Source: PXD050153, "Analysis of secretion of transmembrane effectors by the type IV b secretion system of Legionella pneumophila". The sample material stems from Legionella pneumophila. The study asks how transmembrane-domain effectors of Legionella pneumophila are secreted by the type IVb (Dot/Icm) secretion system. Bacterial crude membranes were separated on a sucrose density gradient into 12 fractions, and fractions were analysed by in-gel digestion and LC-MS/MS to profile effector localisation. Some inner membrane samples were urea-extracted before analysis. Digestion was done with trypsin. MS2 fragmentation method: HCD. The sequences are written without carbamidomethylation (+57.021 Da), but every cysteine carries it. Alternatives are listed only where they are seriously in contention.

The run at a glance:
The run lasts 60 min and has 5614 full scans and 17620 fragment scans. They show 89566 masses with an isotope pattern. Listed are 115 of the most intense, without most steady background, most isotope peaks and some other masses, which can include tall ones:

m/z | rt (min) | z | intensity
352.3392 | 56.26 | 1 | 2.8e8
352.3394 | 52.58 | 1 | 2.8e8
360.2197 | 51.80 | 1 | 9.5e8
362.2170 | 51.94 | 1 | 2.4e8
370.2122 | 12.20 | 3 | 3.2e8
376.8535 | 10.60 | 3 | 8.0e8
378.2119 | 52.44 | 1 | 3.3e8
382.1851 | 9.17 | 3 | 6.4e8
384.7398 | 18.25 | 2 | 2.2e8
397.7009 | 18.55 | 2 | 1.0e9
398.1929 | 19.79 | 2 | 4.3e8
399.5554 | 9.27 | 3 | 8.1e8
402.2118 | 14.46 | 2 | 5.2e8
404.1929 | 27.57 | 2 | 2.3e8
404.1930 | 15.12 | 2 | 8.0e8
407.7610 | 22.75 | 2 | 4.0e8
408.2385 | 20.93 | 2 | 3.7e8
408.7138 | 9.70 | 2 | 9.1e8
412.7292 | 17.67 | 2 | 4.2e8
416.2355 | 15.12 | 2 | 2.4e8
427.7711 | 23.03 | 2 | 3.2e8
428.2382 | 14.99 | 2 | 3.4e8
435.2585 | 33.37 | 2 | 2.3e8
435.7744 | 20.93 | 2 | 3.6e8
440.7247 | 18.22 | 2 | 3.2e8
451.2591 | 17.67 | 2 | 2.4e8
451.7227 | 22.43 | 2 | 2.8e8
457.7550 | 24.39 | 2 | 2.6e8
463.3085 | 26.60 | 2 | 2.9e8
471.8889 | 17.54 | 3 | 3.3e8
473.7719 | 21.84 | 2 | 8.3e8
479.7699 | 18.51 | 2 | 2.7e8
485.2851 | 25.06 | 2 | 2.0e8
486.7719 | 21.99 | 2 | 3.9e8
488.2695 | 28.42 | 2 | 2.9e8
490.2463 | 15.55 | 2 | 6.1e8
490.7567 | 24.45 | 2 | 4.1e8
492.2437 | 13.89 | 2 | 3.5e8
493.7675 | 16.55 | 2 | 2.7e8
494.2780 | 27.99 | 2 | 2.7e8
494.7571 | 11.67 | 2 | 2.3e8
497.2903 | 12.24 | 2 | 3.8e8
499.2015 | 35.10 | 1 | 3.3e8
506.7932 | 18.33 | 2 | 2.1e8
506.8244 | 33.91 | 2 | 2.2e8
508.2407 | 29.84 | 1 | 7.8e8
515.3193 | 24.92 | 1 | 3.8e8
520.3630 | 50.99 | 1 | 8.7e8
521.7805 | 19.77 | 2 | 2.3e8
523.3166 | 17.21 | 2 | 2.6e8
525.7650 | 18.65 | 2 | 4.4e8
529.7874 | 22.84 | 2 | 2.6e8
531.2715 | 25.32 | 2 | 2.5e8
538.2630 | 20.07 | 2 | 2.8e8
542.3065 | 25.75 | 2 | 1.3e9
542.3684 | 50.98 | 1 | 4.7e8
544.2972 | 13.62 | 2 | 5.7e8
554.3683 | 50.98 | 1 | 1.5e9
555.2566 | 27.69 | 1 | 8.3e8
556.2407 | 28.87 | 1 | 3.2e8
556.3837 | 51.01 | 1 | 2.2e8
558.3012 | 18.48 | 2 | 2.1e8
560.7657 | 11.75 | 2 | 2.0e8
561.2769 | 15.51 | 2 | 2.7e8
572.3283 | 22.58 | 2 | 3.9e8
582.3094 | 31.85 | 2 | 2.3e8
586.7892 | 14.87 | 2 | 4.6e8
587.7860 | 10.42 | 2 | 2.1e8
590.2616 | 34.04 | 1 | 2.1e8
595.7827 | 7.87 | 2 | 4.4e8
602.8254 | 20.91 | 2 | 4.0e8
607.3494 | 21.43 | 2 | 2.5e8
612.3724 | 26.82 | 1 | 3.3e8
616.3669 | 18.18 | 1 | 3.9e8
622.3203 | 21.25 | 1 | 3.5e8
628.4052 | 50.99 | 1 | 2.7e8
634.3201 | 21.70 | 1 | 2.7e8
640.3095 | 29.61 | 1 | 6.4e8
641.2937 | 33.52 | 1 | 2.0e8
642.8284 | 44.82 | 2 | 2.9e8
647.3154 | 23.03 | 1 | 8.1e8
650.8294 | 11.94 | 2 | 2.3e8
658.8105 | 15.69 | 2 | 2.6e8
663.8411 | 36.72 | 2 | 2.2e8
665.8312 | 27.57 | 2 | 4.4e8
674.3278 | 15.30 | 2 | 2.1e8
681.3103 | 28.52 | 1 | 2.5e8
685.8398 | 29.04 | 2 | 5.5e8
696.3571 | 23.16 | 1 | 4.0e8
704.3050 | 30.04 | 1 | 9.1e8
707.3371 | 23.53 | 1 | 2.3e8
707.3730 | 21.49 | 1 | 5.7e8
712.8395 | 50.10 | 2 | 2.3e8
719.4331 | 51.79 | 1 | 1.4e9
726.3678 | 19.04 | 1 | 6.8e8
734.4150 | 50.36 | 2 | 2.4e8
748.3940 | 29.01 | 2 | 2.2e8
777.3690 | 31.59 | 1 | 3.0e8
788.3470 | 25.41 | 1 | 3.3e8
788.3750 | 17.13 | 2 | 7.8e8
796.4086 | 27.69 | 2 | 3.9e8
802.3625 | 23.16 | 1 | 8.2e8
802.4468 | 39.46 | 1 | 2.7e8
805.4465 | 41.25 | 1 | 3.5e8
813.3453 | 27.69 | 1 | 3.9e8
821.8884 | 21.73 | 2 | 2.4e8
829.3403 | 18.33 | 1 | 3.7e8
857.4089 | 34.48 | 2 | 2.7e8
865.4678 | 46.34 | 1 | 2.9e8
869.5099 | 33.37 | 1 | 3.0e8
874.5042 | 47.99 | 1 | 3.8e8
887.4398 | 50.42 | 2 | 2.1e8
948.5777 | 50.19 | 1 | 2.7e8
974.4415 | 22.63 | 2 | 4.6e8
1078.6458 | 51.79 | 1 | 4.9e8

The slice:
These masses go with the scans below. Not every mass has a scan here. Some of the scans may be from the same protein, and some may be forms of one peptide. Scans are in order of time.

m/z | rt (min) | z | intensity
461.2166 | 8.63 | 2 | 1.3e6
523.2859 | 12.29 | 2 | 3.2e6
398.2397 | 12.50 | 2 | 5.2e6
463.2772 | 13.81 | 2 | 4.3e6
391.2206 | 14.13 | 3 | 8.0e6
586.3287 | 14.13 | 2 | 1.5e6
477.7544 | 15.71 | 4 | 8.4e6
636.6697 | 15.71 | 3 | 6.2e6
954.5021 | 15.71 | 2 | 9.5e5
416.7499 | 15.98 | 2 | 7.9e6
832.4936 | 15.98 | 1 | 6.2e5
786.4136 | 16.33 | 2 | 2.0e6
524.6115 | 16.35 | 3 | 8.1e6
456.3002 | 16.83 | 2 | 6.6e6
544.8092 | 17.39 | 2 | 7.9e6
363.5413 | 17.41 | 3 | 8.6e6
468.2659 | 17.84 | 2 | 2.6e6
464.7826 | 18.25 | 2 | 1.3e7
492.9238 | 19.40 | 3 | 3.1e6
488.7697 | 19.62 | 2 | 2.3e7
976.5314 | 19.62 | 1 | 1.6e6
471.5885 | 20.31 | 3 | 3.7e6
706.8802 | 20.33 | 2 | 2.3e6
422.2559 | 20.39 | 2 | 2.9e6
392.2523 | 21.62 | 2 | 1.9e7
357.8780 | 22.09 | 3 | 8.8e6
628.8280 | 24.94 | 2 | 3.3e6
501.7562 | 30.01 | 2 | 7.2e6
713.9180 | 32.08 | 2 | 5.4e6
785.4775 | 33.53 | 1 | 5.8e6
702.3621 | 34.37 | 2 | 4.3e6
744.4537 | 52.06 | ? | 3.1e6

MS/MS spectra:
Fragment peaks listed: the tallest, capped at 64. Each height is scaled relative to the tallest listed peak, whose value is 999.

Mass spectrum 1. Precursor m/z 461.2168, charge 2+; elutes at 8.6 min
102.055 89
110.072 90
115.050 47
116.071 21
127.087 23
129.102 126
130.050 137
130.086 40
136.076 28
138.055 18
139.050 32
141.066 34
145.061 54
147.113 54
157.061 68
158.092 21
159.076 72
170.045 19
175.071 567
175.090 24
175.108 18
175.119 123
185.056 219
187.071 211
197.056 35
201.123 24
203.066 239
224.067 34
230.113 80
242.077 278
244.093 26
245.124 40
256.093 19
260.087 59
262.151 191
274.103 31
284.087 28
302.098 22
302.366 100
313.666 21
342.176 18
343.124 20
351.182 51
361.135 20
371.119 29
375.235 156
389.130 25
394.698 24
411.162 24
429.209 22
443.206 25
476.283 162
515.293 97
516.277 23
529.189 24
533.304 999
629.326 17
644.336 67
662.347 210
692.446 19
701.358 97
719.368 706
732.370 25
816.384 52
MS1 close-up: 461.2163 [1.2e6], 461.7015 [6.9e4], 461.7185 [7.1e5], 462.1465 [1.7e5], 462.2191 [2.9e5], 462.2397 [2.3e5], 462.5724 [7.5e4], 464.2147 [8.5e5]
Leading candidate: DSGEGTISR
Confidence: near certain
Protein: LysM peptidoglycan-binding domain-containing protein (JBJ86_02200, A0AAN5PEJ2)
Peak labels: 102.055 (imm. E) | 141.066 (int GT-H2O) | 145.061 (int SG) | 158.092 (y1-NH3) | 159.076 (int GT) | 175.071 (a2) | 175.119 (y1) | 185.056 (b2-H2O) | 187.071 (int GE) | 201.123 (int IS) | 203.066 (b2) | 242.077 (b3-H2O) | 244.093 (int GEG) | 245.124 (y2-NH3) | 256.093 (int SGE-H2O) | 260.087 (b3) | 262.151 (y2) | 274.103 (int SGE) | 351.182 (y7-H2O 2+) | 361.135 (a4) | 371.119 (b4-H2O) | 375.235 (y3) | 389.130 (b4) | 394.698 (y8-H2O 2+) | 476.283 (y4) | 515.293 (y5-H2O) | 516.277 (y5-NH3) | 529.189 (b6-H2O) | 533.304 (y5) | 644.336 (y6-H2O) | 662.347 (y6) | 701.358 (y7-H2O) | 719.368 (y7)

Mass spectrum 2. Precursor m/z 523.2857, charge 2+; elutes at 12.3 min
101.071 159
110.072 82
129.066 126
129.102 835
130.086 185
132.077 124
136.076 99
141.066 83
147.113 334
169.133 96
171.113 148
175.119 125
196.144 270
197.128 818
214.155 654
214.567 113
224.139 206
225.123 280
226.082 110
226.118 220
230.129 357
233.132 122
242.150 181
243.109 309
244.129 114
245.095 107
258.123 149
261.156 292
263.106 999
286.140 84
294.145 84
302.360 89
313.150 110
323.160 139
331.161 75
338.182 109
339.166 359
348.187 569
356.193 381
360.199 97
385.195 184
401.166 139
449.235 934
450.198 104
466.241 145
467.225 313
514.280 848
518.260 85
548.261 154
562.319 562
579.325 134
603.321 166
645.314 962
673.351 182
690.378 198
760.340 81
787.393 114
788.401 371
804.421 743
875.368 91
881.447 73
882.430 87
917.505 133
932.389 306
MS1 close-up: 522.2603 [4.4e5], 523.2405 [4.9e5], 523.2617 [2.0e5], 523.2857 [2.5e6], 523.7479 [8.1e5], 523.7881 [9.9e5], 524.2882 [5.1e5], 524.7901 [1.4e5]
Leading candidate: QLNQLTSNK
Confidence: near certain
Protein: LysM peptidoglycan-binding domain-containing protein (JBJ86_02200, A0AAN5PEJ2)
Peak labels: 101.071 (a1) | 129.102 (y1-H2O) | 130.086 (y1-NH3) | 147.113 (y1) | 214.155 (a2) | 224.139 (b2-H2O) | 225.123 (y4 2+) | 242.150 (b2) | 243.109 (int NQ) | 244.129 (y2-NH3) | 261.156 (y2) | 331.161 (y3-NH3) | 338.182 (b3-H2O) | 339.166 (b3-NH3) | 348.187 (y3) | 356.193 (b3) | 449.235 (y4) | 466.241 (b4-H2O) | 467.225 (b4-NH3) | 514.280 (parent-H2O 2+) | 562.319 (y5) | 579.325 (b5-H2O) | 673.351 (y6-NH3) | 690.378 (y6) | 787.393 (y7-NH3) | 804.421 (y7) | 881.447 (b8-H2O) | 882.430 (b8-NH3) | 917.505 (y8)

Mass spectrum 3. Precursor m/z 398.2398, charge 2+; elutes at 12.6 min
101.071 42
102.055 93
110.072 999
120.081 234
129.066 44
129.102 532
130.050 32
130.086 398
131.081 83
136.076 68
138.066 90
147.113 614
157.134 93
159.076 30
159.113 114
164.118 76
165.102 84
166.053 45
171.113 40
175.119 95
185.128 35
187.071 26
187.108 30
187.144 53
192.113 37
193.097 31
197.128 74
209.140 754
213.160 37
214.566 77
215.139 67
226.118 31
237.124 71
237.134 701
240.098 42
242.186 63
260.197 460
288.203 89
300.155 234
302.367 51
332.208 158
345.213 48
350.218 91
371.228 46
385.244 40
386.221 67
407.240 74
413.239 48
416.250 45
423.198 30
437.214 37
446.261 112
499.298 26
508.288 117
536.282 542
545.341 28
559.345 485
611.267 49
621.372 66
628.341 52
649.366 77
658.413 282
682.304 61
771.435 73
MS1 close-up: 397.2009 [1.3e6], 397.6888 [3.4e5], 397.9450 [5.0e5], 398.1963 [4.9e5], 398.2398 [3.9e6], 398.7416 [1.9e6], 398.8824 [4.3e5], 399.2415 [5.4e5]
Leading candidate: HVLGEIK
Confidence: near certain
Protein: LysM peptidoglycan-binding domain-containing protein (JBJ86_02200, A0AAN5PEJ2)
Peak labels: 102.055 (imm. E) | 110.072 (imm. H) | 129.102 (y1-H2O) | 130.086 (y1-NH3) | 147.113 (y1) | 159.076 (int GE-CO) | 171.113 (int LG) | 187.071 (int GE) | 209.140 (a2) | 213.160 (int VL) | 237.134 (b2) | 242.186 (y2-H2O) | 260.197 (y2) | 300.155 (int LGE) | 332.208 (b3-H2O) | 350.218 (b3) | 371.228 (y3-H2O) | 407.240 (b4) | 413.239 (int LGEI) | 446.261 (y4) | 508.288 (a5) | 536.282 (b5) | 559.345 (y5) | 621.372 (a6) | 649.366 (b6) | 658.413 (y6)

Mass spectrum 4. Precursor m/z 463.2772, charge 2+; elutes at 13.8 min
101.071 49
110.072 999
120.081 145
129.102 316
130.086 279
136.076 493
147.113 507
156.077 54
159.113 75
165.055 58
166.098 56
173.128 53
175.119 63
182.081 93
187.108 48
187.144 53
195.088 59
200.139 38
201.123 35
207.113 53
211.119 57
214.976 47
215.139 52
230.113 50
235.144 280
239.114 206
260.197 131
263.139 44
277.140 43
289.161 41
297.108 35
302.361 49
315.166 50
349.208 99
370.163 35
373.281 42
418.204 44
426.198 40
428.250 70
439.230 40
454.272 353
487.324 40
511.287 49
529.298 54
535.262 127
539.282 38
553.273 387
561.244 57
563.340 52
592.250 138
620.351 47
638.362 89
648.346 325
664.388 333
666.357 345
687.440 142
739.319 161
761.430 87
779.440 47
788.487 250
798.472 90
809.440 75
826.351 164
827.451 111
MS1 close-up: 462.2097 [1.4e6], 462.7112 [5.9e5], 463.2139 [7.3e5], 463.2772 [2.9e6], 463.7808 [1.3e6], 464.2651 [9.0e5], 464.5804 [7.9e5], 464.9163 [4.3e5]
Leading candidate: HTTVNLIK
Confidence: near certain
Protein: LysM peptidoglycan-binding domain-containing protein (JBJ86_02200, A0AAN5PEJ2)
Peak labels: 110.072 (imm. H) | 129.102 (y1-H2O) | 130.086 (y1-NH3) | 147.113 (y1) | 173.128 (int TV-CO) | 201.123 (int TV) | 211.119 (a2) | 239.114 (b2) | 260.197 (y2) | 277.140 (b5 2+) | 315.166 (int TVN) | 373.281 (y3) | 428.250 (int TVNL) | 439.230 (b4) | 454.272 (parent-H2O 2+) | 487.324 (y4) | 535.262 (b5-H2O) | 553.273 (b5) | 638.362 (a6) | 648.346 (b6-H2O) | 666.357 (b6) | 687.440 (y6) | 761.430 (b7-H2O) | 779.440 (b7) | 788.487 (y7)

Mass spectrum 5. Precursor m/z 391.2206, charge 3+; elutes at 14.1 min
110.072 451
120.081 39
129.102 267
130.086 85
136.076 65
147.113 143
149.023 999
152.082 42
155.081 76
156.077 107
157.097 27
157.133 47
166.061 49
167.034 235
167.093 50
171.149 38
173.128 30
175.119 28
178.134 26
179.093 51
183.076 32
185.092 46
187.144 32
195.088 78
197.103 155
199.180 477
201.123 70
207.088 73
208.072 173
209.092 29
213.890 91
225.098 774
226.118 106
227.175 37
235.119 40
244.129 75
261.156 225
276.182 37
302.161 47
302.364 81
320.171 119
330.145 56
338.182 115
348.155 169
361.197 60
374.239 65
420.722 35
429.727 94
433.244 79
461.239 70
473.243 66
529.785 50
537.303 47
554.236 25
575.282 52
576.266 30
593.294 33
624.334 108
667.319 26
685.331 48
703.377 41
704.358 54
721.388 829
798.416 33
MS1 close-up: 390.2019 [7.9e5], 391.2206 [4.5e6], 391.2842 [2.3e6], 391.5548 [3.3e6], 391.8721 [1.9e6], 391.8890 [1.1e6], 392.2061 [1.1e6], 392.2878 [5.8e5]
Leading candidate: LISHPSYINK
Confidence: near certain
Protein: LysM peptidoglycan-binding domain-containing protein (JBJ86_02200, A0AAN5PEJ2)
Peak labels: 110.072 (imm. H) | 129.102 (y1-H2O) | 130.086 (y1-NH3) | 136.076 (imm. Y) | 147.113 (y1) | 199.180 (a2) | 227.175 (b2) | 244.129 (y2-NH3) | 261.156 (y2) | 320.171 (int ISH-H2O) | 330.145 (int PSY-H2O) | 338.182 (int ISH) | 348.155 (int PSY) | 361.197 (y6 2+) | 374.239 (y3) | 420.722 (y7-H2O 2+) | 429.727 (y7 2+) | 461.239 (int PSYI) | 473.243 (y8 2+) | 529.785 (y9 2+) | 537.303 (y4) | 575.282 (int PSYIN) | 624.334 (y5) | 703.377 (y6-H2O) | 704.358 (y6-NH3) | 721.388 (y6) | 798.416 (b7)

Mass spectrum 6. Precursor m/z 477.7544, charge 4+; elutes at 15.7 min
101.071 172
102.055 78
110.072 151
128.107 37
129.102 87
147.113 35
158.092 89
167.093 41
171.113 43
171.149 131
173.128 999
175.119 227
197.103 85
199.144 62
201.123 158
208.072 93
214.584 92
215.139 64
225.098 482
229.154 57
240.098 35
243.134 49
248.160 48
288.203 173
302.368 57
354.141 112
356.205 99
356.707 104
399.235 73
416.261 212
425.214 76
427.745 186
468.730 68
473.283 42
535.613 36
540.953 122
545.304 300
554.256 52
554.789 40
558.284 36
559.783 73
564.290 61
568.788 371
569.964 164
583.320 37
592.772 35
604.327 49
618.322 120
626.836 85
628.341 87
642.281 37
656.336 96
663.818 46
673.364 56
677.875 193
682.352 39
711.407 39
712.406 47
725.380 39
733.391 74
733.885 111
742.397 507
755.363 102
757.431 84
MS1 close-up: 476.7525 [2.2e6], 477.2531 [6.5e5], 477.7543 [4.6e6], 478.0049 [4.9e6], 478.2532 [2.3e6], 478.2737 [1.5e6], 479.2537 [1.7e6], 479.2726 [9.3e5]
Leading candidate: SLSHEVTRPEVQEQIR
Confidence: near certain
Protein: LysM peptidoglycan-binding domain-containing protein (JBJ86_02200, A0AAN5PEJ2)
Peak labels: 101.071 (imm. Q) | 102.055 (imm. E) | 110.072 (imm. H) | 158.092 (y1-NH3) | 173.128 (a2) | 175.119 (y1) | 197.103 (int SH-CO) | 201.123 (b2) | 225.098 (int SH) | 288.203 (y2) | 354.141 (int SHE) | 399.235 (y3-NH3) | 416.261 (y3) | 425.214 (b4) | 540.953 (y13 3+) | 545.304 (y4) | 554.256 (b5) | 559.783 (b10-H2O 2+) | 568.788 (b10 2+) | 569.964 (y14 3+) | 618.322 (b11 2+) | 628.341 (y10 2+) | 656.336 (y5-NH3) | 673.364 (y5) | 677.875 (y11 2+) | 682.352 (b12 2+) | 733.391 (y12-H2O 2+) | 733.885 (y12-NH3 2+) | 742.397 (y12 2+)

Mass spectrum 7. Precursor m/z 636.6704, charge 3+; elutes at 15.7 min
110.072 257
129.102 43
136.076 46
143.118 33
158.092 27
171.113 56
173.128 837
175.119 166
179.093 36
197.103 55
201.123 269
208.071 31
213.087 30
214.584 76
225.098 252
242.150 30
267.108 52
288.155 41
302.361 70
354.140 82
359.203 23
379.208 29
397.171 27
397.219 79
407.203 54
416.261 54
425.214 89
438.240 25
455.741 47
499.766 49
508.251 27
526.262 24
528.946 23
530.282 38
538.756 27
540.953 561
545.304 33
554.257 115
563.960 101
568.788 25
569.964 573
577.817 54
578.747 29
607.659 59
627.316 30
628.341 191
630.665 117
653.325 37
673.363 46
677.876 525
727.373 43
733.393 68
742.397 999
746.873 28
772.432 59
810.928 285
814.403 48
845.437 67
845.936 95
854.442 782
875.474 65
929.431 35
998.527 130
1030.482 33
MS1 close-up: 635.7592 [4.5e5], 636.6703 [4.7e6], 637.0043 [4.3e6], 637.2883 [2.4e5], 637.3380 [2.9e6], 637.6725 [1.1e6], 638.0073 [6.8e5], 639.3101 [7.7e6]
Same neutral mass as scan 6, in a different charge state and at about the same time. Shared peaks include that scan's y3, y4, y5, y10 2+, y11 2+, y12 2+, y13 3+ and y14 3+.
Leading candidate: SLSHEVTRPEVQEQIR
Confidence: near certain
Protein: LysM peptidoglycan-binding domain-containing protein (JBJ86_02200, A0AAN5PEJ2)
Peak labels: 110.072 (imm. H) | 158.092 (y1-NH3) | 173.128 (a2) | 175.119 (y1) | 197.103 (int SH-CO) | 201.123 (b2) | 225.098 (int SH) | 242.150 (int QI) | 267.108 (int HE) | 288.155 (b3) | 354.140 (int SHE) | 397.219 (a4) | 407.203 (b4-H2O) | 416.261 (y3) | 425.214 (b4) | 455.741 (b8 2+) | 499.766 (y8 2+) | 526.262 (a5) | 540.953 (y13 3+) | 545.304 (y4) | 554.257 (b5) | 568.788 (b10 2+) | 569.964 (y14 3+) | 577.817 (y9 2+) | 607.659 (y15 3+) | 628.341 (y10 2+) | 630.665 (parent-H2O 3+) | 653.325 (b6) | 673.363 (y5) | 677.876 (y11 2+) | 733.393 (y12-H2O 2+) | 742.397 (y12 2+) | 746.873 (b13 2+) | 772.432 (y6) | 810.928 (y13 2+) | 845.437 (y14-H2O 2+) | 845.936 (y14-NH3 2+) | 854.442 (y14 2+) | 998.527 (y8)

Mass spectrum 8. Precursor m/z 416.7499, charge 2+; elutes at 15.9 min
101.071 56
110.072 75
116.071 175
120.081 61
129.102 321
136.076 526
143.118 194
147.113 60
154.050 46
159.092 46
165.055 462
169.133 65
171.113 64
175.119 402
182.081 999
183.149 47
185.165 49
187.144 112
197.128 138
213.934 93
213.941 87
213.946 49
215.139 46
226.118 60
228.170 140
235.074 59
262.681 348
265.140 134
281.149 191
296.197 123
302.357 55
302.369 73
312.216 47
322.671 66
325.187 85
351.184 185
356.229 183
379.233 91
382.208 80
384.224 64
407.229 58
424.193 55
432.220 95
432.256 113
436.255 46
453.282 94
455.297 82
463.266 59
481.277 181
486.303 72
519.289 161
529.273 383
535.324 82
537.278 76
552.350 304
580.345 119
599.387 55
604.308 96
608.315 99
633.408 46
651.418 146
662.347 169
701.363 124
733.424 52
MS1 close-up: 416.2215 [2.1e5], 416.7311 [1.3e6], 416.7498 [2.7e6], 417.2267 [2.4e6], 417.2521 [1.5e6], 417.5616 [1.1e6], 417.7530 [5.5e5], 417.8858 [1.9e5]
Leading candidate: VKQPVVY
Confidence: near certain
Protein: LysM peptidoglycan-binding domain-containing protein (JBJ86_02200, A0AAN5PEJ2)
Peak labels: 101.071 (imm. Q) | 136.076 (imm. Y) | 182.081 (y1) | 228.170 (b2) | 281.149 (y2) | 296.197 (int PVV) | 325.187 (int QPV) | 356.229 (b3) | 436.255 (b4-NH3) | 453.282 (b4) | 535.324 (b5-NH3) | 552.350 (b5) | 633.408 (b6-H2O) | 651.418 (b6) | 733.424 (y6)

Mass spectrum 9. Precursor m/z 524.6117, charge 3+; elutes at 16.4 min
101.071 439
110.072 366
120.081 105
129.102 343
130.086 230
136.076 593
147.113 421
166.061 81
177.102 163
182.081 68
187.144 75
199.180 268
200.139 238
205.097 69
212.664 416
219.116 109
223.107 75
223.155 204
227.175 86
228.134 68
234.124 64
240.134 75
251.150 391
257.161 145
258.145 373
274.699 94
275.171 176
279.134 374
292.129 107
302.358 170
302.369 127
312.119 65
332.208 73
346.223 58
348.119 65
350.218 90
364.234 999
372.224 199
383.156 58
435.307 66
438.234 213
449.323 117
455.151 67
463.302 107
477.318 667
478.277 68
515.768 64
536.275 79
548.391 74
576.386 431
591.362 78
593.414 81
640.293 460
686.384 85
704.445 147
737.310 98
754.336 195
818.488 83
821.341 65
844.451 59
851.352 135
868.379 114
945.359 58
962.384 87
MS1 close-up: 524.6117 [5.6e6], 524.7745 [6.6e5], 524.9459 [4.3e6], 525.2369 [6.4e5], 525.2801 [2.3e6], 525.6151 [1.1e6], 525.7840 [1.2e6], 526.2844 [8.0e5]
Leading candidate: IIHIVQNNDSYQK
Confidence: near certain
Protein: LysM peptidoglycan-binding domain-containing protein (JBJ86_02200, A0AAN5PEJ2)
Peak labels: 101.071 (imm. Q) | 110.072 (imm. H) | 129.102 (y1-H2O) | 130.086 (y1-NH3) | 136.076 (imm. Y) | 147.113 (y1) | 199.180 (a2) | 200.139 (int VQ-CO) | 223.155 (int IH-CO) | 227.175 (b2) | 228.134 (int VQ) | 251.150 (int IH) | 257.161 (y2-H2O) | 258.145 (y2-NH3) | 275.171 (y2) | 292.129 (int YQ) | 346.223 (b3-H2O) | 350.218 (int HIV) | 364.234 (b3) | 438.234 (y3) | 449.323 (a4) | 463.302 (int IHIV) | 477.318 (b4) | 478.277 (int HIVQ) | 515.768 (b9-NH3 2+) | 548.391 (a5) | 576.386 (b5) | 640.293 (y5) | 704.445 (b6) | 737.310 (y6-NH3) | 754.336 (y6) | 818.488 (b7) | 851.352 (y7-NH3) | 868.379 (y7)

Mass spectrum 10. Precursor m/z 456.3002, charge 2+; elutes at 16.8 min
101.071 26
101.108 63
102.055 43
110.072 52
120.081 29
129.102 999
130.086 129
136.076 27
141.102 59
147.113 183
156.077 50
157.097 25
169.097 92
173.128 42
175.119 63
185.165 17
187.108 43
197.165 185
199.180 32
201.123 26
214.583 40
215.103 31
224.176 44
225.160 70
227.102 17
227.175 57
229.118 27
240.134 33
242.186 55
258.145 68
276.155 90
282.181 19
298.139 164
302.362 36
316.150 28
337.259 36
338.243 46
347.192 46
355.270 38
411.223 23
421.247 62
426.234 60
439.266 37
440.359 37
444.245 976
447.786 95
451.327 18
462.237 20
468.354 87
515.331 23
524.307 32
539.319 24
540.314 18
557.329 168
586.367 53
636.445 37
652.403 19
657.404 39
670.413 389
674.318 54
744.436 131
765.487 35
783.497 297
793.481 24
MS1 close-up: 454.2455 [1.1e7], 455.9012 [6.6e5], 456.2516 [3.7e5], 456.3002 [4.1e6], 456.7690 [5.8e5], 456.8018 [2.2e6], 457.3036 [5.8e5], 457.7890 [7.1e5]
Leading candidate: KLLIPAEK
Confidence: near certain
Protein: LysM peptidoglycan-binding domain-containing protein (JBJ86_02200, A0AAN5PEJ2)
Peak labels: 101.108 (a1) | 102.055 (imm. E) | 129.102 (y1-H2O) | 130.086 (y1-NH3) | 141.102 (int PA-CO) | 147.113 (y1) | 169.097 (int PA) | 199.180 (int LL-CO) | 224.176 (b2-H2O) | 225.160 (b2-NH3) | 227.175 (int LL) | 242.186 (b2) | 258.145 (y2-H2O) | 276.155 (y2) | 282.181 (int IPA) | 298.139 (int PAE) | 337.259 (b3-H2O) | 338.243 (b3-NH3) | 347.192 (y3) | 355.270 (b3) | 411.223 (int IPAE) | 426.234 (y4-H2O) | 440.359 (a4) | 444.245 (y4) | 447.786 (parent-NH3 2+) | 451.327 (b4-NH3) | 468.354 (b4) | 539.319 (y5-H2O) | 557.329 (y5) | 636.445 (b6) | 652.403 (y6-H2O) | 670.413 (y6) | 765.487 (b7) | 783.497 (y7)

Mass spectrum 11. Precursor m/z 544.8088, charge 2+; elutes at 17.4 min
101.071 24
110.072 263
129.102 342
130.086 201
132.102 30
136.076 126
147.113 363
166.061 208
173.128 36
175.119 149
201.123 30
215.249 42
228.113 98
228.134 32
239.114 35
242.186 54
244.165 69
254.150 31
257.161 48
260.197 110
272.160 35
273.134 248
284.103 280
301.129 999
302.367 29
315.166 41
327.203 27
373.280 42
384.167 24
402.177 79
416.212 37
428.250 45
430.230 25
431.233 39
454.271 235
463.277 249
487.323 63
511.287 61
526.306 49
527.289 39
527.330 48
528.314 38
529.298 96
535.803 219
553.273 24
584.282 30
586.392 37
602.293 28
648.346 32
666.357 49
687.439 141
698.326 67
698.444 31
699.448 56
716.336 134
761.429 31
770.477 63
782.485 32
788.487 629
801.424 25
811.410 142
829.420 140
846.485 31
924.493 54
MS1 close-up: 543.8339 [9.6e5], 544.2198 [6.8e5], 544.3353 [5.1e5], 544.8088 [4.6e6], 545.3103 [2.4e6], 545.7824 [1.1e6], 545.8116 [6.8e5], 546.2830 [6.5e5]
Against scan 4, the neutral mass is about 163.06 Da heavier. Recurring here: that scan's y1, y2, y3, y4, y6 and y7. Shifted by that mass: that scan's b2 to 402.177 (b3 here), b4 to 602.293 (b5 here), b5 to 716.336 (b6 here), b6 to 829.420 (b7 here).
Leading candidate: YHTTVNLIK
Confidence: near certain
Protein: LysM peptidoglycan-binding domain-containing protein (JBJ86_02200, A0AAN5PEJ2)
Peak labels: 110.072 (imm. H) | 129.102 (y1-H2O) | 130.086 (y1-NH3) | 136.076 (imm. Y) | 147.113 (y1) | 173.128 (int TV-CO) | 201.123 (int TV) | 228.134 (int NL) | 239.114 (int HT) | 242.186 (y2-H2O) | 244.165 (y4 2+) | 260.197 (y2) | 273.134 (a2) | 301.129 (b2) | 315.166 (int TVN) | 327.203 (int VNL) | 373.280 (y3) | 384.167 (b3-H2O) | 402.177 (b3) | 416.212 (int TTVN) | 428.250 (int TVNL) | 454.271 (y8-H2O 2+) | 463.277 (y8 2+) | 487.323 (y4) | 535.803 (parent-H2O 2+) | 584.282 (b5-H2O) | 586.392 (y5) | 602.293 (b5) | 687.439 (y6) | 698.326 (b6-H2O) | 716.336 (b6) | 770.477 (y7-H2O) | 788.487 (y7) | 801.424 (a7) | 811.410 (b7-H2O) | 829.420 (b7) | 924.493 (b8-H2O)

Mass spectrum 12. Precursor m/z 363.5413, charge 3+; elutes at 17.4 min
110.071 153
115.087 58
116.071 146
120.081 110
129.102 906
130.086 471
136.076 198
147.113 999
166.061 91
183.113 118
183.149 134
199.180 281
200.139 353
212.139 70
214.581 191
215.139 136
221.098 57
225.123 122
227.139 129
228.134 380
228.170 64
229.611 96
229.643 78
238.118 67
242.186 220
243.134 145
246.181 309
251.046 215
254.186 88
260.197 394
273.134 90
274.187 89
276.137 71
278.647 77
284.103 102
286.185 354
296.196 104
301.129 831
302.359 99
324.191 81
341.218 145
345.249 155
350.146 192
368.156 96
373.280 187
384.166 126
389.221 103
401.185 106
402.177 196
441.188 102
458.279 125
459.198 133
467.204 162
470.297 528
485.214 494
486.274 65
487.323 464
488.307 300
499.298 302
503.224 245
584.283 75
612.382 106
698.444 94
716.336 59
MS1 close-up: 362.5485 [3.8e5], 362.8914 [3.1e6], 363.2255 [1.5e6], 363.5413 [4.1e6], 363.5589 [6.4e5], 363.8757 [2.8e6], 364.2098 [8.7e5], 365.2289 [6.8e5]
Same neutral mass as scan 11, in a different charge state and at about the same time. The peaks in common include that scan's b2, b3, b6, y1, y2, y3 and y4.
Leading candidate: YHTTVNLIK
Confidence: near certain
Protein: LysM peptidoglycan-binding domain-containing protein (JBJ86_02200, A0AAN5PEJ2)
Peak labels: 110.071 (imm. H) | 129.102 (y1-H2O) | 130.086 (y1-NH3) | 136.076 (imm. Y) | 147.113 (y1) | 200.139 (int NL-CO) | 228.134 (int NL) | 242.186 (y2-H2O) | 260.197 (y2) | 273.134 (a2) | 301.129 (b2) | 341.218 (int NLI) | 373.280 (y3) | 384.166 (b3-H2O) | 402.177 (b3) | 470.297 (y4-NH3) | 485.214 (b4-H2O) | 487.323 (y4) | 503.224 (b4) | 584.283 (b5-H2O) | 716.336 (b6)

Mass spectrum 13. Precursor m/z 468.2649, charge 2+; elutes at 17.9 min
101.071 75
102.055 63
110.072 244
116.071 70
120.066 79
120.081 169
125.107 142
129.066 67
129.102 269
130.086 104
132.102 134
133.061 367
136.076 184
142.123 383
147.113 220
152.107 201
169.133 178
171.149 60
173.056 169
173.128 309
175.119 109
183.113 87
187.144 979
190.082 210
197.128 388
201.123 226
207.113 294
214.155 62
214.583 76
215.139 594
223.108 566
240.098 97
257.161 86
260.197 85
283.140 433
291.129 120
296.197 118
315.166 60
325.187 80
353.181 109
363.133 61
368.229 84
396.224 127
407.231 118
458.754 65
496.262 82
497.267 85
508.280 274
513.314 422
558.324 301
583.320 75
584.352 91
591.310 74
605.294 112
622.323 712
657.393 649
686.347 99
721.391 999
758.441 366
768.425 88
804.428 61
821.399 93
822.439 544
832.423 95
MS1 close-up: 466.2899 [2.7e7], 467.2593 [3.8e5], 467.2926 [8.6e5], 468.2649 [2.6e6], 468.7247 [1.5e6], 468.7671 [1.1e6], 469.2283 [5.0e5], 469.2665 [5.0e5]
Leading candidate: LTVNTM(+15.99)LK
Confidence: near certain
Protein: HlyD family secretion protein (yibH_2, A0A129DT60)
Peak labels: 129.102 (y1-H2O) | 130.086 (y1-NH3) | 147.113 (y1) | 187.144 (a2) | 197.128 (b2-H2O) | 215.139 (b2) | 260.197 (y2) | 296.197 (b3-H2O) | 315.166 (int TVN) | 363.133 (int NTM(+15.99)) | 407.231 (y3) | 508.280 (y4) | 558.324 (y5-CH4SO) | 605.294 (y5-NH3) | 622.323 (y5) | 657.393 (y6-CH4SO) | 721.391 (y6) | 758.441 (y7-CH4SO) | 804.428 (y7-H2O) | 822.439 (y7)

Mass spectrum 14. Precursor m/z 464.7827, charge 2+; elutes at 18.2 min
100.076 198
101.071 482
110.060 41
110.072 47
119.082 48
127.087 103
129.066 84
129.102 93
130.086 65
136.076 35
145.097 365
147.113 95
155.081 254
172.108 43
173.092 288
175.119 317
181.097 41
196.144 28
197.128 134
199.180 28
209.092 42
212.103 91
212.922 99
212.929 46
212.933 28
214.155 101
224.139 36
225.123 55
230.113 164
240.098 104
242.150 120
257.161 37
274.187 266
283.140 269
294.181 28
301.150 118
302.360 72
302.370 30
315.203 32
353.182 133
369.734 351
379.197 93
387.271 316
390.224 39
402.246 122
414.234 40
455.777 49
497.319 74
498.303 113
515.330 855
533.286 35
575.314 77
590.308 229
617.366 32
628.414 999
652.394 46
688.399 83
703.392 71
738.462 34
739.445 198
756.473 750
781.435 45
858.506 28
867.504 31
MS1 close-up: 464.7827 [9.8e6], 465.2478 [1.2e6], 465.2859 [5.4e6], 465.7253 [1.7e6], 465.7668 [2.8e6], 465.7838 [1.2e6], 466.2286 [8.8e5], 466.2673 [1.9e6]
Leading candidate: ATQIQIVR
Confidence: near certain
Protein: HlyD family secretion protein (yibH_2, A0A129DT60)
Peak labels: 101.071 (imm. Q) | 145.097 (a2) | 155.081 (b2-H2O) | 173.092 (b2) | 175.119 (y1) | 212.103 (int TQ-H2O) | 230.113 (int TQ) | 257.161 (y2-NH3) | 274.187 (y2) | 283.140 (b3-H2O) | 301.150 (b3) | 387.271 (y3) | 414.234 (b4) | 455.777 (parent-H2O 2+) | 497.319 (y4-H2O) | 498.303 (y4-NH3) | 515.330 (y4) | 628.414 (y5) | 739.445 (y6-NH3) | 756.473 (y6)
Likely interfering peptide: AGLINNSIK (2+), giving 129.066 (b2) | 147.113 (y1) | 242.150 (b3) | 575.314 (y5) | 688.399 (y6) | 858.506 (y8)

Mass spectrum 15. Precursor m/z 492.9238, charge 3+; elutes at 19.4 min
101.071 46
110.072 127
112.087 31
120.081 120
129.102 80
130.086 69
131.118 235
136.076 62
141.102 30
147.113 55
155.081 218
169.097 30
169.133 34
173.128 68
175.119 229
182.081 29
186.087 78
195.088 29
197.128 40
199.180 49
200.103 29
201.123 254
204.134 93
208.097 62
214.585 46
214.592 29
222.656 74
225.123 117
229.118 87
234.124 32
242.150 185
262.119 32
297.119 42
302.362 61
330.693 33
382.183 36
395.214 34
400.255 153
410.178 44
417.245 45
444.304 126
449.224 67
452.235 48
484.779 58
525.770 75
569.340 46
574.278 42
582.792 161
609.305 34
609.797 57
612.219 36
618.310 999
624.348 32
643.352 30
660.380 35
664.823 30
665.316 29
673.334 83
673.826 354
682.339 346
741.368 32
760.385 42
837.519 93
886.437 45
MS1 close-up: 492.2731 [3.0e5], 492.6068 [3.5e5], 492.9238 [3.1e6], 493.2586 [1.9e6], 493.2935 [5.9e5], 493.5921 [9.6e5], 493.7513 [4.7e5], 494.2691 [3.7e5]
Leading candidate: IQANFNETDLRR
Confidence: near certain
Protein: HlyD family secretion protein (yibH_2, A0A129DT60)
Peak labels: 101.071 (imm. Q) | 112.087 (imm. R-NH3) | 120.081 (imm. F) | 175.119 (y1) | 186.087 (int AN) | 200.103 (int QA) | 201.123 (int DL-CO) | 222.656 (y3 2+) | 225.123 (b2-NH3) | 229.118 (int DL) | 234.124 (int NF-CO) | 242.150 (b2) | 262.119 (int NF) | 330.693 (y5 2+) | 395.214 (y6 2+) | 444.304 (y3) | 452.235 (y7 2+) | 525.770 (y8 2+) | 574.278 (y9-NH3 2+) | 582.792 (y9 2+) | 609.305 (y10-H2O 2+) | 609.797 (y10-NH3 2+) | 618.310 (y10 2+) | 643.352 (y5-NH3) | 660.380 (y5) | 673.334 (y11-H2O 2+) | 673.826 (y11-NH3 2+) | 682.339 (y11 2+) | 886.437 (y7-NH3)

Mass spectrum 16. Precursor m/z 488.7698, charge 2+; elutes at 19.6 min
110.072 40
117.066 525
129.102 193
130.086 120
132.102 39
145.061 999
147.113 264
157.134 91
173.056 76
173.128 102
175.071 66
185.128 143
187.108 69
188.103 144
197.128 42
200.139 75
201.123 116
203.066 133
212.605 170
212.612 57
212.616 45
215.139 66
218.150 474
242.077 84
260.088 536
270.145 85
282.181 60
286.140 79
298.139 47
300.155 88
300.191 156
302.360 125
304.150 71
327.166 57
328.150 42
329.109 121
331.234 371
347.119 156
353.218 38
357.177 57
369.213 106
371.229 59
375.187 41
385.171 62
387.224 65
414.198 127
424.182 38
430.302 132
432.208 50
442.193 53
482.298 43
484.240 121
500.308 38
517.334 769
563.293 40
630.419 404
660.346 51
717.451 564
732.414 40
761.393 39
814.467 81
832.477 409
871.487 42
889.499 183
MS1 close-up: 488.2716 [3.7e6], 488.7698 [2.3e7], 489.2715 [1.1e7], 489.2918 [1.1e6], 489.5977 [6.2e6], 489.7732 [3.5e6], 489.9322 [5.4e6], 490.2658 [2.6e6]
Leading candidate: SGDSLSVIAK
Confidence: near certain
Protein: LysM peptidoglycan-binding domain-containing protein (JBJ86_02200, A0AAN5PEJ2)
Peak labels: 117.066 (a2) | 129.102 (y1-H2O) | 130.086 (y1-NH3) | 145.061 (b2) | 147.113 (y1) | 157.134 (int IA-CO) | 173.056 (int GD) | 175.071 (int DS-CO) | 185.128 (int IA) | 187.108 (int SV) | 200.139 (y2-H2O) | 201.123 (y2-NH3) | 203.066 (int DS) | 218.150 (y2) | 242.077 (b3-H2O) | 260.088 (b3) | 282.181 (int LSV-H2O) | 300.191 (int LSV) | 329.109 (b4-H2O) | 331.234 (y3) | 347.119 (b4) | 371.229 (int SVIA) | 387.224 (int SLSV) | 430.302 (y4) | 442.193 (b5-H2O) | 500.308 (y5-NH3) | 517.334 (y5) | 630.419 (y6) | 717.451 (y7) | 814.467 (y8-H2O) | 832.477 (y8) | 871.487 (y9-H2O) | 889.499 (y9)

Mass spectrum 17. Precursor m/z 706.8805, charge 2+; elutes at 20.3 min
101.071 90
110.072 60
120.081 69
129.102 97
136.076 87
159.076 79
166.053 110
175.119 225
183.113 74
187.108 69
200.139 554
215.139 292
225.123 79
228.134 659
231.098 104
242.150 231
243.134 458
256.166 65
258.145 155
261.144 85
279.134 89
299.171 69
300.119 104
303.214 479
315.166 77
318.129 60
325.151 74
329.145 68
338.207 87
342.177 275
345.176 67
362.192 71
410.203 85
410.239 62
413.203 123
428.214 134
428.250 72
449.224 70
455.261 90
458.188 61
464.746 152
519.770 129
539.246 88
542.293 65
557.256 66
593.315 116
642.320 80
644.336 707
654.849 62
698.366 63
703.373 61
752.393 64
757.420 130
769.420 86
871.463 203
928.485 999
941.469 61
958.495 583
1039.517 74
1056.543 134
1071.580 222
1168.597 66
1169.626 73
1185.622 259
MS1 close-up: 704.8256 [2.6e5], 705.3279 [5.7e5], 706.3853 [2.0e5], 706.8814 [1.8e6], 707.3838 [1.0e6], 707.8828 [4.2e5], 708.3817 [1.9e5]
Leading candidate: NLNLSNIPEDKR
Confidence: near certain
Protein: LysM peptidoglycan-binding domain-containing protein (JBJ86_02200, A0AAN5PEJ2)
Peak labels: 175.119 (y1) | 200.139 (a2) | 228.134 (b2) | 303.214 (y2) | 315.166 (int NLS) | 325.151 (b3-NH3) | 342.177 (b3) | 428.250 (int LNLS) | 455.261 (b4) | 542.293 (b5) | 593.315 (y10 2+) | 644.336 (y5) | 698.366 (parent-NH3 2+) | 752.393 (b7-NH3) | 757.420 (y6) | 769.420 (b7) | 871.463 (y7) | 941.469 (y8-NH3) | 958.495 (y8) | 1071.580 (y9) | 1168.597 (y10-NH3) | 1185.622 (y10)

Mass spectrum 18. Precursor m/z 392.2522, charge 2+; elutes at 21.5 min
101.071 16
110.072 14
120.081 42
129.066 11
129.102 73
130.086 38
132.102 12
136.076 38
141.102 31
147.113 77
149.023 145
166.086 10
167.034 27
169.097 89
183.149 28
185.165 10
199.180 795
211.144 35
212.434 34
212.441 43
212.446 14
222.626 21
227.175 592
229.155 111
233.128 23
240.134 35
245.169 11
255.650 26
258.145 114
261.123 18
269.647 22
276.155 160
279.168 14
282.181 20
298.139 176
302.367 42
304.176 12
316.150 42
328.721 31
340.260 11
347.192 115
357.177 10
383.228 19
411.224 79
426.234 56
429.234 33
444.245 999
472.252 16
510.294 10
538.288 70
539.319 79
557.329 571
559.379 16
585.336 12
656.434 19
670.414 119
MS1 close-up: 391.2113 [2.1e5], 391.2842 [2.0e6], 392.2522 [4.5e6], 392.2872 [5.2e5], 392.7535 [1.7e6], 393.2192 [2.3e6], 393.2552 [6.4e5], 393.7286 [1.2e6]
Relative to scan 10, this peptide measures about 128.10 Da lighter. The peaks in common include scan 10's y1, y2, y3, y4, y5 and y6. Shifted by that mass: scan 10's b3 to 227.175 (b2 here), b4 to 340.260 (b3 here).
Leading candidate: LLIPAEK
Confidence: very likely
Protein: LysM peptidoglycan-binding domain-containing protein (JBJ86_02200, A0AAN5PEJ2)
Peak labels: 129.102 (y1-H2O) | 130.086 (y1-NH3) | 141.102 (int PA-CO) | 147.113 (y1) | 169.097 (int PA) | 183.149 (int IP-CO) | 199.180 (a2) | 211.144 (int IP) | 222.626 (y4 2+) | 227.175 (b2) | 258.145 (y2-H2O) | 276.155 (y2) | 279.168 (y5 2+) | 282.181 (int IPA) | 298.139 (int PAE) | 340.260 (b3) | 347.192 (y3) | 411.224 (int IPAE) | 426.234 (y4-H2O) | 444.245 (y4) | 539.319 (y5-H2O) | 557.329 (y5) | 670.414 (y6)

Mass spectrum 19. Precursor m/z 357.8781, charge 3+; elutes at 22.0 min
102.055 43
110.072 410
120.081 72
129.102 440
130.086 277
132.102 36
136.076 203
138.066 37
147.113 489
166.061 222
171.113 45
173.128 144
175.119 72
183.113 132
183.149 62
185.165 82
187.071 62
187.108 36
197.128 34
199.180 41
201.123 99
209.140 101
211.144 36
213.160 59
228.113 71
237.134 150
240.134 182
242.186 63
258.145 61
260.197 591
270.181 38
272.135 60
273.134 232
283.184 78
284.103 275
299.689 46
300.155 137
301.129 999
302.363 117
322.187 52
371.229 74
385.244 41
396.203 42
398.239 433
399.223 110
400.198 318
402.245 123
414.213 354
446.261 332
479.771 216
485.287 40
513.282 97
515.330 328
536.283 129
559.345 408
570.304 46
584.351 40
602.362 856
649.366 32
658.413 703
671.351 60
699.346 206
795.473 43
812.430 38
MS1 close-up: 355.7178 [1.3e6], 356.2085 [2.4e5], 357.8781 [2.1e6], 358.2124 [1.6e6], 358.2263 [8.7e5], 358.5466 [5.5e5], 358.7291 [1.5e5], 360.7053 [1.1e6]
Compared with scan 3, the neutral mass is about 276.15 Da heavier. Recurring here: that scan's y1, y2, y4, y5 and y6. Moved by the same mass: scan 3's b2 to 513.282 (b4 here), b5 to 812.430 (b7 here).
Leading candidate: IYHVLGEIK
Confidence: near certain
Protein: LysM peptidoglycan-binding domain-containing protein (JBJ86_02200, A0AAN5PEJ2)
Peak labels: 102.055 (imm. E) | 110.072 (imm. H) | 129.102 (y1-H2O) | 130.086 (y1-NH3) | 136.076 (imm. Y) | 147.113 (y1) | 171.113 (int LG) | 185.165 (int VL-CO) | 187.071 (int GE) | 209.140 (int HV-CO) | 213.160 (int VL) | 237.134 (int HV) | 242.186 (y2-H2O) | 260.197 (y2) | 270.181 (int VLG) | 273.134 (int YH-CO) | 300.155 (int LGE) | 301.129 (int YH) | 371.229 (y3-H2O) | 396.203 (b3-H2O) | 398.239 (y7 2+) | 399.223 (int VLGE) | 400.198 (int YHV) | 414.213 (b3) | 446.261 (y4) | 479.771 (y8 2+) | 485.287 (a4) | 513.282 (b4) | 559.345 (y5) | 658.413 (y6) | 795.473 (y7) | 812.430 (b7)

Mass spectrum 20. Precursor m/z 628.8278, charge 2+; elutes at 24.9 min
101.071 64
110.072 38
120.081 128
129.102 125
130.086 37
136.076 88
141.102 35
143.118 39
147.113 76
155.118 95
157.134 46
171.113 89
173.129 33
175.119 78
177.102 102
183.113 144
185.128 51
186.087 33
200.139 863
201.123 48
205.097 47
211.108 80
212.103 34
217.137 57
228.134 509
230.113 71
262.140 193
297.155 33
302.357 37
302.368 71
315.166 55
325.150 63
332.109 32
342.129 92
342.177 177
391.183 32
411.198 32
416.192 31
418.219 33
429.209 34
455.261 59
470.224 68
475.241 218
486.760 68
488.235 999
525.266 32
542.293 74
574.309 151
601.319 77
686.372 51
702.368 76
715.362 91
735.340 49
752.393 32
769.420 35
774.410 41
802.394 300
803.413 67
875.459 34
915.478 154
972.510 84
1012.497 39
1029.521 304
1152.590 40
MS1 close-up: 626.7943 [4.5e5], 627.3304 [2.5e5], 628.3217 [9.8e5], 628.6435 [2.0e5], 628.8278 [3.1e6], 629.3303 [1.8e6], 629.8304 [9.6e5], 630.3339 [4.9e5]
Against scan 17, this peptide measures about 156.11 Da lighter. The peaks in common include scan 17's b2, b3, b4, b5 and b7. Shifted by that mass: that scan's y2 to 147.113 (y1 here), y5 to 488.235 (y4 here), y6 to 601.319 (y5 here), y7 to 715.362 (y6 here), y8 to 802.394 (y7 here).
Leading candidate: NLNLSNIPEDK
Confidence: near certain
Protein: LysM peptidoglycan-binding domain-containing protein (JBJ86_02200, A0AAN5PEJ2)
Peak labels: 129.102 (y1-H2O) | 130.086 (y1-NH3) | 147.113 (y1) | 173.129 (int LS-CO) | 183.113 (int LS-H2O) | 200.139 (a2) | 201.123 (int LS) | 211.108 (b2-NH3) | 228.134 (b2) | 262.140 (y2) | 297.155 (int NLS-H2O) | 315.166 (int NLS) | 325.150 (b3-NH3) | 342.129 (int PED) | 342.177 (b3) | 391.183 (y3) | 429.209 (int NLSN) | 455.261 (b4) | 470.224 (y4-H2O) | 488.235 (y4) | 525.266 (b5-NH3) | 542.293 (b5) | 601.319 (y5) | 715.362 (y6) | 752.393 (b7-NH3) | 769.420 (b7) | 802.394 (y7) | 915.478 (y8) | 1012.497 (y9-NH3) | 1029.521 (y9)

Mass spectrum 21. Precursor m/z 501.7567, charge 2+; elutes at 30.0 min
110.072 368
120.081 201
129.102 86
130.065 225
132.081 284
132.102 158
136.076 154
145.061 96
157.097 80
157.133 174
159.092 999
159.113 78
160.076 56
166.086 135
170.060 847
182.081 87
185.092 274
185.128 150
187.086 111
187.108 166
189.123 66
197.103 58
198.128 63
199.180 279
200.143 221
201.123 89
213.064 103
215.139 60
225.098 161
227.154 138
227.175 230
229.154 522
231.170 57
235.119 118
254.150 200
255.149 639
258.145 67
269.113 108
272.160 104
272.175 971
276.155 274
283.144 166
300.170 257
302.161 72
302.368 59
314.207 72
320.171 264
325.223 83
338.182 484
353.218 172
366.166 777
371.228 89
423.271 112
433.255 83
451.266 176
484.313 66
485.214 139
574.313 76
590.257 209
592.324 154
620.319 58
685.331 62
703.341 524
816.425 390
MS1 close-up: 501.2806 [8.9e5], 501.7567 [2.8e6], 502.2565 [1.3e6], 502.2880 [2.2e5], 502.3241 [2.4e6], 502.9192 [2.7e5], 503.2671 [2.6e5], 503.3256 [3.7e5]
Leading candidate: WLISHPSY
Confidence: near certain
Protein: LysM peptidoglycan-binding domain-containing protein (JBJ86_02200, A0AAN5PEJ2)
Peak labels: 110.072 (imm. H) | 136.076 (imm. Y) | 159.092 (imm. W) | 182.081 (y1) | 269.113 (y2) | 272.175 (a2) | 300.170 (b2) | 314.207 (int LIS) | 320.171 (int ISH-H2O) | 338.182 (int ISH) | 366.166 (y3) | 451.266 (int LISH) | 485.214 (y4-H2O) | 590.257 (y5) | 685.331 (y6-H2O) | 703.341 (y6) | 816.425 (y7)

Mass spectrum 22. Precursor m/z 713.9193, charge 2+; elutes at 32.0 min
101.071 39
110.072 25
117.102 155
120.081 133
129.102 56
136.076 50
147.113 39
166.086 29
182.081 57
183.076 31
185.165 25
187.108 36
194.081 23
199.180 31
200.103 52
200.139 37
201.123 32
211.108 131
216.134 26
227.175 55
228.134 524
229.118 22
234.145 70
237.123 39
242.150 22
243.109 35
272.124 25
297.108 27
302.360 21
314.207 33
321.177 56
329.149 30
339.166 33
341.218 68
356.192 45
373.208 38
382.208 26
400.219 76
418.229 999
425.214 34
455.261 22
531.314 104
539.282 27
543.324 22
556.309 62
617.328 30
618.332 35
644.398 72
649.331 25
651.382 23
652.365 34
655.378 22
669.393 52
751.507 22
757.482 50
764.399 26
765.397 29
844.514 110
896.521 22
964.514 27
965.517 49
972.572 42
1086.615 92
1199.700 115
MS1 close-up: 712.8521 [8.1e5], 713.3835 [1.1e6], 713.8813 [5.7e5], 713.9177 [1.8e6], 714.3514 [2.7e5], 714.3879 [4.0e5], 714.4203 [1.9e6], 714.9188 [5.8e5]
Leading candidate: VQLNQSLLIPSSK
Confidence: near certain
Protein: LysM peptidoglycan-binding domain-containing protein (JBJ86_02200, A0AAN5PEJ2)
Peak labels: 101.071 (imm. Q) | 129.102 (y1-H2O) | 147.113 (y1) | 199.180 (int LL-CO) | 200.139 (a2) | 201.123 (int SL) | 211.108 (b2-NH3) | 216.134 (y2-H2O) | 227.175 (int LL) | 228.134 (b2) | 234.145 (y2) | 242.150 (int QL) | 243.109 (int NQ) | 272.124 (int PSS) | 314.207 (int SLL) | 321.177 (y3) | 341.218 (b3) | 356.192 (int QLN) | 400.219 (y4-H2O) | 418.229 (y4) | 455.261 (b4) | 531.314 (y5) | 644.398 (y6) | 655.378 (y12-H2O 2+) | 757.482 (y7) | 844.514 (y8) | 896.521 (b8) | 972.572 (y9) | 1086.615 (y10) | 1199.700 (y11)

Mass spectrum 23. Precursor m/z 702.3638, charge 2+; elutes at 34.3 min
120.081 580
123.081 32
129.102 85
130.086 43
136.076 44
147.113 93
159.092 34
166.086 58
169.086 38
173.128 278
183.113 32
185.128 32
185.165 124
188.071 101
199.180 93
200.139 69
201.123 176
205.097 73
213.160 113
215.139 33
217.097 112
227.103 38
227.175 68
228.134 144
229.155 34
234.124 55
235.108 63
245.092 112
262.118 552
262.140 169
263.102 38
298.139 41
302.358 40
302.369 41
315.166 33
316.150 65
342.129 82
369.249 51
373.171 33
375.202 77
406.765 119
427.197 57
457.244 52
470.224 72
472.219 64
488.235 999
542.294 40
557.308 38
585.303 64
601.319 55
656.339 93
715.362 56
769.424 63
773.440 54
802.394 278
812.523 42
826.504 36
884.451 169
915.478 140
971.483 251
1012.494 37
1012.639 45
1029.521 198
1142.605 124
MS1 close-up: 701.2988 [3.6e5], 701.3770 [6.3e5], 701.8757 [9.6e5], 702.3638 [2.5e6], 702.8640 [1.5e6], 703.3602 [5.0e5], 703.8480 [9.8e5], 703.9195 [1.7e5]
Compared with scan 20, this peptide measures about 147.07 Da heavier. The peaks in common include scan 20's y1, y2, y4, y5, y6, y7, y8 and y9. Shifted by that mass: scan 20's b2 to 375.202 (b3 here).
Leading candidate: FNLNLSNIPEDK
Confidence: near certain
Protein: LysM peptidoglycan-binding domain-containing protein (JBJ86_02200, A0AAN5PEJ2)
Peak labels: 120.081 (imm. F) | 129.102 (y1-H2O) | 130.086 (y1-NH3) | 147.113 (y1) | 173.128 (int LS-CO) | 183.113 (int LS-H2O) | 200.139 (int NL-CO) | 201.123 (int LS) | 227.103 (int PE) | 228.134 (int NL) | 234.124 (a2) | 245.092 (b2-NH3) | 262.118 (b2) | 262.140 (y2) | 315.166 (int NLS) | 342.129 (int PED) | 373.171 (y3-H2O) | 375.202 (b3) | 470.224 (y4-H2O) | 472.219 (b4-NH3) | 488.235 (y4) | 585.303 (b5-NH3) | 601.319 (y5) | 715.362 (y6) | 802.394 (y7) | 915.478 (y8) | 1012.494 (y9-NH3) | 1029.521 (y9)

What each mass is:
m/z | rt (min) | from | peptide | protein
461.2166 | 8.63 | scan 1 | DSGEGTISR | LysM peptidoglycan-binding domain-containing protein (A0AAN5PEJ2)
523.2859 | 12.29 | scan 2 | QLNQLTSNK | LysM peptidoglycan-binding domain-containing protein (A0AAN5PEJ2)
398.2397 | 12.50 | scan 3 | HVLGEIK | LysM peptidoglycan-binding domain-containing protein (A0AAN5PEJ2)
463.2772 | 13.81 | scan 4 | HTTVNLIK | LysM peptidoglycan-binding domain-containing protein (A0AAN5PEJ2)
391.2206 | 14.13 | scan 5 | LISHPSYINK | LysM peptidoglycan-binding domain-containing protein (A0AAN5PEJ2)
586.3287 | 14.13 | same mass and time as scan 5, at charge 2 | LISHPSYINK | LysM peptidoglycan-binding domain-containing protein (A0AAN5PEJ2)
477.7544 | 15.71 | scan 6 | SLSHEVTRPEVQEQIR | LysM peptidoglycan-binding domain-containing protein (A0AAN5PEJ2)
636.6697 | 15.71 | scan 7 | SLSHEVTRPEVQEQIR | LysM peptidoglycan-binding domain-containing protein (A0AAN5PEJ2)
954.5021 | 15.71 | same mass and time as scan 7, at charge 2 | SLSHEVTRPEVQEQIR | LysM peptidoglycan-binding domain-containing protein (A0AAN5PEJ2)
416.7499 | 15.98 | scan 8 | VKQPVVY | LysM peptidoglycan-binding domain-containing protein (A0AAN5PEJ2)
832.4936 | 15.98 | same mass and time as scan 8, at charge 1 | VKQPVVY | LysM peptidoglycan-binding domain-containing protein (A0AAN5PEJ2)
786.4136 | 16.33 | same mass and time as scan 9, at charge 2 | IIHIVQNNDSYQK | LysM peptidoglycan-binding domain-containing protein (A0AAN5PEJ2)
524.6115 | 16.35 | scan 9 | IIHIVQNNDSYQK | LysM peptidoglycan-binding domain-containing protein (A0AAN5PEJ2)
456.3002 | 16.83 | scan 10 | KLLIPAEK | LysM peptidoglycan-binding domain-containing protein (A0AAN5PEJ2)
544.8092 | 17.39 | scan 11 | YHTTVNLIK | LysM peptidoglycan-binding domain-containing protein (A0AAN5PEJ2)
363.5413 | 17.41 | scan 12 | YHTTVNLIK | LysM peptidoglycan-binding domain-containing protein (A0AAN5PEJ2)
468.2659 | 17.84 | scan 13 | LTVNTM(+15.99)LK | HlyD family secretion protein (A0A129DT60)
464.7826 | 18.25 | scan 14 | ATQIQIVR | HlyD family secretion protein (A0A129DT60)
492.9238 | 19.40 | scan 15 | IQANFNETDLRR | HlyD family secretion protein (A0A129DT60)
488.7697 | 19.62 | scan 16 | SGDSLSVIAK | LysM peptidoglycan-binding domain-containing protein (A0AAN5PEJ2)
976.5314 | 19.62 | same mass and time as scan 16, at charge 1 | SGDSLSVIAK | LysM peptidoglycan-binding domain-containing protein (A0AAN5PEJ2)
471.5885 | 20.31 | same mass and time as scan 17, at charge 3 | NLNLSNIPEDKR | LysM peptidoglycan-binding domain-containing protein (A0AAN5PEJ2)
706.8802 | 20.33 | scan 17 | NLNLSNIPEDKR | LysM peptidoglycan-binding domain-containing protein (A0AAN5PEJ2)
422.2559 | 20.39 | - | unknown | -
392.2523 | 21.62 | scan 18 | LLIPAEK | LysM peptidoglycan-binding domain-containing protein (A0AAN5PEJ2)
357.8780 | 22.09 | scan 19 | IYHVLGEIK | LysM peptidoglycan-binding domain-containing protein (A0AAN5PEJ2)
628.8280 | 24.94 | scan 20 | NLNLSNIPEDK | LysM peptidoglycan-binding domain-containing protein (A0AAN5PEJ2)
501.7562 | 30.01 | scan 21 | WLISHPSY | LysM peptidoglycan-binding domain-containing protein (A0AAN5PEJ2)
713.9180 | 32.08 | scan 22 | VQLNQSLLIPSSK | LysM peptidoglycan-binding domain-containing protein (A0AAN5PEJ2)
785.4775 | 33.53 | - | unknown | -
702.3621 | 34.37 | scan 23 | FNLNLSNIPEDK | LysM peptidoglycan-binding domain-containing protein (A0AAN5PEJ2)
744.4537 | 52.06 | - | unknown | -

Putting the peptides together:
- Scans 1, 2, 3, 4, 5, 6, 7, 8, 9, 10, 11, 12, 16, 17, 18, 19, 20, 21, 22 and 23: 18 peptides of LysM peptidoglycan-binding domain-containing protein (JBJ86_02200, A0AAN5PEJ2). These scans cover residues 42-68, 77-85, 171-179, 279-286, 290-302, 323-353, 381-393, 429-435 and 439-448 of its 479 residues.
- Scans 13, 14 and 15: 3 peptides of HlyD family secretion protein (yibH_2, A0A129DT60). These scans cover residues 139-146, 231-242 and 281-288 of its 330 residues.